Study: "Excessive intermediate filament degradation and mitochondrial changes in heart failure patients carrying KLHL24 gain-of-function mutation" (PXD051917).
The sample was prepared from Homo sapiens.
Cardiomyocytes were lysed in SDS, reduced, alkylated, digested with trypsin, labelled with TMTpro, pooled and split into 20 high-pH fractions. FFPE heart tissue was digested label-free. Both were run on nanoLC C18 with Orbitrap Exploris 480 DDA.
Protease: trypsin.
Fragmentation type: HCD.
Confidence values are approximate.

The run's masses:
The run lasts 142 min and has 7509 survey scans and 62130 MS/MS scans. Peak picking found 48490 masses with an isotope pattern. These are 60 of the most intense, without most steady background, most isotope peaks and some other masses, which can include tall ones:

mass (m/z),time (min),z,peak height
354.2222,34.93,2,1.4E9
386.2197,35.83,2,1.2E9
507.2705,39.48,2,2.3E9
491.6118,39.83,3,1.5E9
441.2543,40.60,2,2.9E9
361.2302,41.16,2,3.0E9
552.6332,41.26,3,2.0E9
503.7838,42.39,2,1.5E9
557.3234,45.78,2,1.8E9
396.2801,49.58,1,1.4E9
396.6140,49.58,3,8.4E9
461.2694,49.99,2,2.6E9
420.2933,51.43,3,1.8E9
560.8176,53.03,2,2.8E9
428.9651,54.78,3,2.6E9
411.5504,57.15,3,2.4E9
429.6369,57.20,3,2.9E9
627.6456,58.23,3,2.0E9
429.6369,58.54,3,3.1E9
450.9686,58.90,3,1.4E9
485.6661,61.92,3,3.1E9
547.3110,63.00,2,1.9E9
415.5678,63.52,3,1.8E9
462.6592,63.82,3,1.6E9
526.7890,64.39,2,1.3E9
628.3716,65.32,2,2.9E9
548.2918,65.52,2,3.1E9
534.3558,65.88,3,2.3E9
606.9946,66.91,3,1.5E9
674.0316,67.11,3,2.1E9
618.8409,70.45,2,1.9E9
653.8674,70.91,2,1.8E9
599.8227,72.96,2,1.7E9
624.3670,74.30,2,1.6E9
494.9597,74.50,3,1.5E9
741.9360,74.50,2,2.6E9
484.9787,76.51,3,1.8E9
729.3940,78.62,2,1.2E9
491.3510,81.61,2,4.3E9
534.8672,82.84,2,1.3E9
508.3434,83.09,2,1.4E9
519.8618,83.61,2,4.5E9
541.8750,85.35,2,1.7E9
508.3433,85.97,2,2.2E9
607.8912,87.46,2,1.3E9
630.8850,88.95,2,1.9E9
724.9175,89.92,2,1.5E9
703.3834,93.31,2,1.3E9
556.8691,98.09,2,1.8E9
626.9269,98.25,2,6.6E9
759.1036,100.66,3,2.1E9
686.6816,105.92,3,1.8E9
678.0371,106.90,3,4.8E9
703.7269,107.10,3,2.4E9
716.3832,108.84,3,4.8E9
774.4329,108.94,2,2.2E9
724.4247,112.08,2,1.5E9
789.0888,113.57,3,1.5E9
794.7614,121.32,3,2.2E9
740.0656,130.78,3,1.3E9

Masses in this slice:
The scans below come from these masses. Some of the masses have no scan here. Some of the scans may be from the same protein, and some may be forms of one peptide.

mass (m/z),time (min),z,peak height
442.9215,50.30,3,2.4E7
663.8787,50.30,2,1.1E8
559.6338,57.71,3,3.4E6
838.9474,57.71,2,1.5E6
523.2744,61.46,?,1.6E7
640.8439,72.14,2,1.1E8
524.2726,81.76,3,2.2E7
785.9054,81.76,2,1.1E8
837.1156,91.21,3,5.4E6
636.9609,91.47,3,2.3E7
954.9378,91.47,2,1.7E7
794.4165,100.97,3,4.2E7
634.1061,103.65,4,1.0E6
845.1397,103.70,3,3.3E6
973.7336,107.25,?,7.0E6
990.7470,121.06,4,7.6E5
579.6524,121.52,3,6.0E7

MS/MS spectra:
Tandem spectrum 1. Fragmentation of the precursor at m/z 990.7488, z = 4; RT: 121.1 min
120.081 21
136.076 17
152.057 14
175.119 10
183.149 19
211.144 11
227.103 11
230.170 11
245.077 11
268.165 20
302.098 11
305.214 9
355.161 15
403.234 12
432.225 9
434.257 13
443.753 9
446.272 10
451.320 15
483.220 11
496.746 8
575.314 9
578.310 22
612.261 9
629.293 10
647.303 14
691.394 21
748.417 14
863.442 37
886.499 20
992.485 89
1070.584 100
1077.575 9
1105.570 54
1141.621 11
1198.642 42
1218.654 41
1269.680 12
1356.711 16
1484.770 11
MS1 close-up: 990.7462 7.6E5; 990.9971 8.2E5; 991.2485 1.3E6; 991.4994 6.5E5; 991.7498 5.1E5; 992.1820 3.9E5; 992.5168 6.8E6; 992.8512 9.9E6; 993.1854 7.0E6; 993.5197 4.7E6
Sequences that fit:
  (tmtpro)-EGSLGDELLPLGYSEPEQQEGASAGAPSPTLELASR (confidence 0.99)
Peak identities:
* 136.076 = Imm-Y
* 175.119 = y1
* 183.149 = internal LP-CO
* 211.144 = internal LP
* 227.103 = internal EP
* 245.077 = internal DE
* 268.165 = internal PLG
* 302.098 = internal GDE
* 305.214 = whole tag
* 355.161 = internal PEQ
* 434.257 = b1
* 443.753 = y8++
* 446.272 = y4
* 483.220 = internal PEQQ
* 575.314 = y5
* 578.310 = b3
* 612.261 = internal PEQQE
* 647.303 = internal PLGYSE
* 691.394 = b4
* 748.417 = b5
* 863.442 = b6
* 886.499 = y8
* 992.485 = b7
* 1070.584 = y10
* 1077.575 = a8
* 1105.570 = b8
* 1141.621 = y11
* 1198.642 = y12
* 1218.654 = b9
* 1269.680 = y13
* 1356.711 = y14
* 1484.770 = y16

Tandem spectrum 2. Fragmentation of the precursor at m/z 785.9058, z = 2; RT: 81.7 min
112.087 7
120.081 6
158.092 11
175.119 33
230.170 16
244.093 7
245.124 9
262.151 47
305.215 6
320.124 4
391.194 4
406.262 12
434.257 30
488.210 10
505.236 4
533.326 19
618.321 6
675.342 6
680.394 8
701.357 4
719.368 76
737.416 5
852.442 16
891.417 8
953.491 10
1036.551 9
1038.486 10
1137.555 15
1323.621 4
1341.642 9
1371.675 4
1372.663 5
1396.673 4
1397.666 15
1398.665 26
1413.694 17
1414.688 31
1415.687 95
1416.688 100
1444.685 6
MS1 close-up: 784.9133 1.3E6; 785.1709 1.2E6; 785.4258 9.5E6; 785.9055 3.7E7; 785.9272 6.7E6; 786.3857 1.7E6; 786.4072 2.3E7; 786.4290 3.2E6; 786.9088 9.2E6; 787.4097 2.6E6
Sequences that fit:
  (tmtpro)-EVFGDTLNESR (confidence 0.99)
Peak identities:
* 112.087 = Imm-R-NH3
* 120.081 = Imm-F
* 158.092 = y1-NH3
* 175.119 = y1
* 244.093 = internal NE
* 245.124 = y2-NH3
* 262.151 = y2
* 305.215 = whole tag
* 320.124 = internal FGD
* 391.194 = y3
* 406.262 = a1
* 434.257 = b1
* 488.210 = y4-NH3
* 505.236 = y4
* 533.326 = b2
* 618.321 = y5
* 680.394 = b3
* 701.357 = y6-H2O
* 719.368 = y6
* 737.416 = b4
* 852.442 = b5
* 891.417 = y8
* 953.491 = b6
* 1038.486 = y9
* 1137.555 = y10

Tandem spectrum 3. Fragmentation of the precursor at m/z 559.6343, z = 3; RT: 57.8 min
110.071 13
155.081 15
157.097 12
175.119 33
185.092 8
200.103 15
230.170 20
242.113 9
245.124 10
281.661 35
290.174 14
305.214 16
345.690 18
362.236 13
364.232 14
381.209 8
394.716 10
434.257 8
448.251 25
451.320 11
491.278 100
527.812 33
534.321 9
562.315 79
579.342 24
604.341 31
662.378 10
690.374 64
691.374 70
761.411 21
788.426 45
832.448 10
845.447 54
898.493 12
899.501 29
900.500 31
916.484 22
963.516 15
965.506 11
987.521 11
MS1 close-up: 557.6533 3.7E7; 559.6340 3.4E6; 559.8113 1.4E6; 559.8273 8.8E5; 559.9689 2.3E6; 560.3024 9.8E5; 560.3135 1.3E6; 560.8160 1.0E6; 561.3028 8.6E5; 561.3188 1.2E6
Sequences that fit:
  (tmtpro)-GEAQAAGPSGVSVSR (confidence 0.99)
Peak identities:
* 155.081 = internal GP
* 157.097 = internal GV
* 175.119 = y1
* 185.092 = internal PS
* 200.103 = internal AQ
* 242.113 = internal GPS
* 245.124 = y2-NH3
* 305.214 = whole tag
* 362.236 = b1
* 394.716 = y8++
* 448.251 = y4
* 491.278 = b2
* 534.321 = a3
* 562.315 = b3
* 604.341 = y6
* 662.378 = a4
* 690.374 = b4
* 691.374 = y7
* 761.411 = b5
* 788.426 = y8
* 832.448 = b6
* 845.447 = y9
* 916.484 = y10
* 987.521 = y11

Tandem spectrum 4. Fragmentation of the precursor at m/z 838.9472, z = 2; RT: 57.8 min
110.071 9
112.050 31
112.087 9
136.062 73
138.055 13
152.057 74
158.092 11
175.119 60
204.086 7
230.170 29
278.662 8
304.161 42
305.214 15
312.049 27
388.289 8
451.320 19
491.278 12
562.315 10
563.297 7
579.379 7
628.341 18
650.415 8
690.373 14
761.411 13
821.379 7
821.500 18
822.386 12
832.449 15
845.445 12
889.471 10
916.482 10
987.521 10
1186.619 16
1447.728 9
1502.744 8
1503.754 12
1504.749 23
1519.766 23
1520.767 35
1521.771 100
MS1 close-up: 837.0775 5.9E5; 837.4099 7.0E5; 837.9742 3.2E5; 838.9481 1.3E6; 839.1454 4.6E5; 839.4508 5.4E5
Same neutral mass as scan 3, in a different charge state and at about the same time. Shared peaks include scan 3's b3, b4, b5, b6, y1, y9, y10 and y11.
Sequences that fit:
  (tmtpro)-GEAQAAGPSGVSVSR (confidence 0.99)
Peak identities:
* 112.087 = Imm-R-NH3
* 158.092 = y1-NH3
* 175.119 = y1
* 305.214 = whole tag
* 491.278 = b2
* 562.315 = b3
* 690.373 = b4
* 761.411 = b5
* 832.449 = b6
* 845.445 = y9
* 889.471 = b7
* 916.482 = y10
* 987.521 = y11
* 1186.619 = y13

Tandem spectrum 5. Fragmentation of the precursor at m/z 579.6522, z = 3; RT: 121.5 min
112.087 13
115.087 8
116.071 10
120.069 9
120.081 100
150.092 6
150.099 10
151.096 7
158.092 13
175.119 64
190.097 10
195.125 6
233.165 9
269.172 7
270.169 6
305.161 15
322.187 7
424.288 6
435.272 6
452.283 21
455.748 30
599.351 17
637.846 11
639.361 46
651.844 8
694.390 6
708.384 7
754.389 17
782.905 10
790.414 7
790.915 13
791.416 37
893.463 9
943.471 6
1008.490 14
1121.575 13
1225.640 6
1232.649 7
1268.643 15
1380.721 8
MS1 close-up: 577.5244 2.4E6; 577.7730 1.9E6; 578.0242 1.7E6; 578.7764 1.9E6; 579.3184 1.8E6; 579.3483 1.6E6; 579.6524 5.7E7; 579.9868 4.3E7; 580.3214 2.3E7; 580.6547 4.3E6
Sequences that fit:
  (tmtpro)-FFLDRDGFLFR (confidence 0.60)
  (tmtpro)-FFIDRDGFLFR (confidence 0.40)
Peak identities for the leading candidate:
* 112.087 = Imm-R-NH3
* 120.081 = Imm-F
* 158.092 = y1-NH3
* 175.119 = y1
* 305.161 = y2-NH3
* 322.187 = y2
* 424.288 = a1
* 435.272 = y3
* 452.283 = b1
* 455.748 = y7++
* 599.351 = b2
* 639.361 = y5
* 651.844 = b8++
* 708.384 = b9++
* 754.389 = y6
* 893.463 = y7-NH3
* 1008.490 = y8-NH3
* 1121.575 = y9-NH3
* 1268.643 = y10-NH3

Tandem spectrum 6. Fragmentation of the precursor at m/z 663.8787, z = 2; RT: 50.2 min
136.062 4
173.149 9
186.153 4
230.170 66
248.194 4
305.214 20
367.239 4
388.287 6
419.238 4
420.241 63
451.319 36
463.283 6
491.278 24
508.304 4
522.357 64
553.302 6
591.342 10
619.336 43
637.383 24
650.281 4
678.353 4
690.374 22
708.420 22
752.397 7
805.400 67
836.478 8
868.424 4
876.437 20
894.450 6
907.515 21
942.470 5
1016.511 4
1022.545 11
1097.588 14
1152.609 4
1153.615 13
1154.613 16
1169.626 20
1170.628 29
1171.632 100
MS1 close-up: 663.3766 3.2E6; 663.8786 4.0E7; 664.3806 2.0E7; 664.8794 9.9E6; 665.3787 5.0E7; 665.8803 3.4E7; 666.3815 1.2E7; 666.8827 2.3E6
Sequences that fit:
  (tmtpro)-DAQADAK(tmtpro) (confidence 0.99)
Peak identities:
* 305.214 = whole tag
* 420.241 = b1
* 451.319 = y1
* 463.283 = a2
* 491.278 = b2
* 522.357 = y2
* 591.342 = a3
* 619.336 = b3
* 637.383 = y3
* 690.374 = b4
* 708.420 = y4
* 805.400 = b5
* 836.478 = y5
* 876.437 = b6
* 907.515 = y6

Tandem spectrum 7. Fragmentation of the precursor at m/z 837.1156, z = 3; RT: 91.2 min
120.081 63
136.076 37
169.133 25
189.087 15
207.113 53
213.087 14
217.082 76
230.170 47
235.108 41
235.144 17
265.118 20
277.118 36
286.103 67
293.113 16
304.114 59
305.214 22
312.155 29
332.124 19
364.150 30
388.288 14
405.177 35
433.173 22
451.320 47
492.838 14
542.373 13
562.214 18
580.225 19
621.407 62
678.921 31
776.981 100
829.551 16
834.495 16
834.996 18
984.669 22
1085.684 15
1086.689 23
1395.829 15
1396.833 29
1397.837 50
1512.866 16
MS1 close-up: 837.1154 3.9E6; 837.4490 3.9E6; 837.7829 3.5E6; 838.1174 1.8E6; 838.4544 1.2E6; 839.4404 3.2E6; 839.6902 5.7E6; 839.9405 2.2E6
Sequences that fit:
  TDSFEYVDPVDGTVTK(tmtpro)K(tmtpro) (confidence 0.99)
Peak identities:
* 120.081 = Imm-F
* 136.076 = Imm-Y
* 189.087 = a2
* 207.113 = internal SF-CO
* 213.087 = internal DP
* 217.082 = b2
* 235.108 = internal SF
* 265.118 = internal EY-CO
* 277.118 = internal FE
* 286.103 = b3-H2O
* 293.113 = internal EY
* 304.114 = b3
* 305.214 = whole tag
* 312.155 = internal VDP
* 364.150 = internal SFE
* 433.173 = b4-H2O
* 451.320 = y1
* 492.838 = y3++
* 542.373 = y4++
* 562.214 = b5-H2O
* 580.225 = b5
* 621.407 = y6++
* 678.921 = y7++
* 776.981 = y9++
* 834.495 = y10++
* 834.996 = y10++ isotope
* 984.669 = y3

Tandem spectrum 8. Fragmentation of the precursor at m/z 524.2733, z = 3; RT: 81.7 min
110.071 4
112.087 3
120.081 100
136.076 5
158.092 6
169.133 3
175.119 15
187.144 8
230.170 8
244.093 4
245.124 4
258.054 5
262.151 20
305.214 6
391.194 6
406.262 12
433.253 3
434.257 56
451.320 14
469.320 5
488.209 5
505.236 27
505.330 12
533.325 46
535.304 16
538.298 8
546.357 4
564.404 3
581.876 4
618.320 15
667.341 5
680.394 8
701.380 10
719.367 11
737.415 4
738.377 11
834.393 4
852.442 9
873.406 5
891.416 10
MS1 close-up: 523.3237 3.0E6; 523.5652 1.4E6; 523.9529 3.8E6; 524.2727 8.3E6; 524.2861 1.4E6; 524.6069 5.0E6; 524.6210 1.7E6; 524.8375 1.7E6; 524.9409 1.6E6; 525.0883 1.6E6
The same neutral mass as scan 2, in a different charge state and at about the same time. Recurring here: that scan's b5, y1, y2, y3, y4, y5, y6 and y8.
Sequences that fit:
  (tmtpro)-EVFGDTLNESR (confidence 0.99)
Peak identities:
* 112.087 = Imm-R-NH3
* 120.081 = Imm-F
* 158.092 = y1-NH3
* 175.119 = y1
* 244.093 = internal NE
* 245.124 = y2-NH3
* 262.151 = y2
* 305.214 = whole tag
* 391.194 = y3
* 406.262 = a1
* 434.257 = b1
* 488.209 = y4-NH3
* 505.236 = y4
* 505.330 = a2
* 533.325 = b2
* 618.320 = y5
* 680.394 = b3
* 719.367 = y6
* 737.415 = b4
* 834.393 = y7
* 852.442 = b5
* 873.406 = y8-H2O
* 891.416 = y8

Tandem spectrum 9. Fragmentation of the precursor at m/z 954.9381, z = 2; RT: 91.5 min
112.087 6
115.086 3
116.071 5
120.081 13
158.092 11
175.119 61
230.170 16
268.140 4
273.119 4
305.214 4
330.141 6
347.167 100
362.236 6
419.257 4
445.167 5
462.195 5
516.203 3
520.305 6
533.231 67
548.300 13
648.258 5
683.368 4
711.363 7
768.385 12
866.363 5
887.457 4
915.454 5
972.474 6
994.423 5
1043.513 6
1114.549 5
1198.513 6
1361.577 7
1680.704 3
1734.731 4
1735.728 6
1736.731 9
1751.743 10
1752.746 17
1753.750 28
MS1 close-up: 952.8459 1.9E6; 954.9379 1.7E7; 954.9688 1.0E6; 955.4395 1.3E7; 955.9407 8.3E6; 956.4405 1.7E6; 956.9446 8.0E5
Sequences that fit:
  (tmtpro)-GGEYGFGAAFDADGDR (confidence 0.99)
Peak identities:
* 112.087 = Imm-R-NH3
* 120.081 = Imm-F
* 158.092 = y1-NH3
* 175.119 = y1
* 273.119 = y2-NH3
* 305.214 = whole tag
* 330.141 = y3-NH3
* 347.167 = y3
* 362.236 = b1
* 419.257 = b2
* 445.167 = y4-NH3
* 462.195 = y4
* 516.203 = y5-NH3
* 520.305 = a3
* 533.231 = y5
* 548.300 = b3
* 648.258 = y6
* 683.368 = a4
* 711.363 = b4
* 768.385 = b5
* 866.363 = y8
* 887.457 = a6
* 915.454 = b6
* 972.474 = b7
* 994.423 = y10
* 1043.513 = b8
* 1114.549 = b9
* 1198.513 = y12
* 1361.577 = y13

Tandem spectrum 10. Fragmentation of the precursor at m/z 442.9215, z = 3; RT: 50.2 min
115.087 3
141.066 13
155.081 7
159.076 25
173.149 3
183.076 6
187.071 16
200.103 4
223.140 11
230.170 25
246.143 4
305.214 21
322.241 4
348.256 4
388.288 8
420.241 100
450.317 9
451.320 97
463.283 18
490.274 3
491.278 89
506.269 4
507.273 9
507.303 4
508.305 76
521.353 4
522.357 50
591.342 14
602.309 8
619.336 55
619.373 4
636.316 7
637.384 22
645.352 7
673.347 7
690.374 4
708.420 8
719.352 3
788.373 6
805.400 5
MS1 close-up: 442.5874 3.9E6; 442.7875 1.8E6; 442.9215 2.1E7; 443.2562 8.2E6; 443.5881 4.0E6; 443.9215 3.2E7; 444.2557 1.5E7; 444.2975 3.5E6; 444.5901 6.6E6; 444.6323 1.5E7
The same neutral mass as scan 6, at another charge and at about the same time. Shared peaks include that scan's b2, b3, b4, b5, y1, y2, y3 and y4.
Sequences that fit:
  (tmtpro)-DAQADAK(tmtpro) (confidence 0.99)
Peak identities:
* 159.076 = internal AD-CO
* 187.071 = internal AD
* 200.103 = internal AQ
* 305.214 = whole tag
* 420.241 = b1
* 451.320 = y1
* 463.283 = a2
* 491.278 = b2
* 522.357 = y2
* 591.342 = a3
* 602.309 = b3-NH3
* 619.336 = b3
* 619.373 = y3-H2O
* 637.384 = y3
* 673.347 = b4-NH3
* 690.374 = b4
* 708.420 = y4
* 788.373 = b5-NH3
* 805.400 = b5

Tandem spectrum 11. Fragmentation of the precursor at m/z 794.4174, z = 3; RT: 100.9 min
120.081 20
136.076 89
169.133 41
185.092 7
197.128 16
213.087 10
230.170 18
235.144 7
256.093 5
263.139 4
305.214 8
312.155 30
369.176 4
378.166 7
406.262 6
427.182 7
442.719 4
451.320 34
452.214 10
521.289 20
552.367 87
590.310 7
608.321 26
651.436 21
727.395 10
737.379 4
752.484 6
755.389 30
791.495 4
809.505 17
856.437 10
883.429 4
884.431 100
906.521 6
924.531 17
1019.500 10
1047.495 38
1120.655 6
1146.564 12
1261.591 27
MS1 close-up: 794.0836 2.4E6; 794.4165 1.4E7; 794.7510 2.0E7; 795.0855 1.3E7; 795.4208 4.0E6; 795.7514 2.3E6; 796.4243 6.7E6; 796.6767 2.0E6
Sequences that fit:
  (tmtpro)-TDSFEYVDPVDGTVTK(tmtpro) (confidence 0.99)
Peak identities:
* 120.081 = Imm-F
* 136.076 = Imm-Y
* 169.133 = internal PV-CO
* 185.092 = internal DP-CO
* 197.128 = internal PV
* 213.087 = internal DP
* 235.144 = internal YV-CO
* 263.139 = internal YV
* 305.214 = whole tag
* 312.155 = internal VDP
* 369.176 = internal PVDG
* 378.166 = internal YVD
* 406.262 = b1
* 427.182 = internal DPVD
* 451.320 = y1
* 521.289 = b2
* 552.367 = y2
* 590.310 = b3-H2O
* 608.321 = b3
* 651.436 = y3
* 727.395 = a4
* 737.379 = b4-H2O
* 752.484 = y4
* 755.389 = b4
* 791.495 = y5-H2O
* 809.505 = y5
* 856.437 = a5
* 884.431 = b5
* 906.521 = y6-H2O
* 924.531 = y6
* 1019.500 = a6
* 1047.495 = b6
* 1120.655 = y8
* 1146.564 = b7
* 1261.591 = b8

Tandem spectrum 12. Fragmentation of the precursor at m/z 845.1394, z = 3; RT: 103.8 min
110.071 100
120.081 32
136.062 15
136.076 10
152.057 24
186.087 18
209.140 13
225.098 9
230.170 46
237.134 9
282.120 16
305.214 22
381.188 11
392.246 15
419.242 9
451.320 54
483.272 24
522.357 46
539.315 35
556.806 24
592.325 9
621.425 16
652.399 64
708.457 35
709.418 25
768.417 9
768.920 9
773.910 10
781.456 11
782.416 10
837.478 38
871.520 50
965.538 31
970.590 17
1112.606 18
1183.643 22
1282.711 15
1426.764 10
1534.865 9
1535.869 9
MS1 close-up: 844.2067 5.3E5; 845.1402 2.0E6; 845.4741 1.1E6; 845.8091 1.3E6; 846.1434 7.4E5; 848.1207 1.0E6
Sequences that fit:
  (tmtpro)-SFIGQQFAVGSHVYSVAK(tmtpro) (confidence 0.99)
Peak identities:
* 110.071 = Imm-H
* 120.081 = Imm-F
* 136.076 = Imm-Y
* 186.087 = internal GQ
* 209.140 = internal HV-CO
* 225.098 = internal SH
* 237.134 = internal HV
* 282.120 = internal GSH
* 305.214 = whole tag
* 381.188 = internal VGSH
* 392.246 = b1
* 451.320 = y1
* 522.357 = y2
* 539.315 = b2
* 621.425 = y3
* 652.399 = b3
* 708.457 = y4
* 709.418 = b4
* 782.416 = b12++
* 837.478 = b5
* 871.520 = y5
* 965.538 = b6
* 970.590 = y6
* 1112.606 = b7
* 1183.643 = b8
* 1282.711 = b9
* 1426.764 = b11

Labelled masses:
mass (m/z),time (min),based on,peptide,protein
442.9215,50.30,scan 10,(tmtpro)-DAQADAK(tmtpro),KCTD12
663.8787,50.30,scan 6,(tmtpro)-DAQADAK(tmtpro),KCTD12
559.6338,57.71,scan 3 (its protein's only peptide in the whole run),(tmtpro)-GEAQAAGPSGVSVSR,KBTBD11 (rests on one peptide)
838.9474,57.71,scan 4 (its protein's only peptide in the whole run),(tmtpro)-GEAQAAGPSGVSVSR,KBTBD11 (rests on one peptide)
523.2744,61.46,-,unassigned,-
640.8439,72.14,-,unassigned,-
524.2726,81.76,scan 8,(tmtpro)-EVFGDTLNESR,KCTD12 (or a close relative)
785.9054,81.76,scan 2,(tmtpro)-EVFGDTLNESR,KCTD12 (or a close relative)
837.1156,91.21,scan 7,TDSFEYVDPVDGTVTK(tmtpro)K(tmtpro),PGM5
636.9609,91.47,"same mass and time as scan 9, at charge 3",(tmtpro)-GGEYGFGAAFDADGDR,PGM5
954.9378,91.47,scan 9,(tmtpro)-GGEYGFGAAFDADGDR,PGM5
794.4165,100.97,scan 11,(tmtpro)-TDSFEYVDPVDGTVTK(tmtpro),PGM5
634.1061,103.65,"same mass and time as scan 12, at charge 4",(tmtpro)-SFIGQQFAVGSHVYSVAK(tmtpro),PGM5
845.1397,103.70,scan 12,(tmtpro)-SFIGQQFAVGSHVYSVAK(tmtpro),PGM5
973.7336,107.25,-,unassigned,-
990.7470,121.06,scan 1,(tmtpro)-EGSLGDELLPLGYSEPEQQEGASAGAPSPTLELASR,KCTD12
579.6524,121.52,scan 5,(tmtpro)-FFLDRDGFLFR (I or L uncertain),KCTD12 (or a close relative)

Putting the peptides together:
- Scans 1, 2, 5, 6, 8 and 10: 4 peptides of BTB/POZ domain-containing protein KCTD12 (KCTD12, Q96CX2). These scans cover residues 80-90, 149-184, 223-229 and 247-257 of its 325 residues. 2 of the peptides could also come from a close relative.
- Scans 7, 9, 11 and 12: 4 peptides of Phosphoglucomutase-like protein 5 (PGM5, Q15124). These scans cover residues 283-298 and 458-492 of its 567 residues.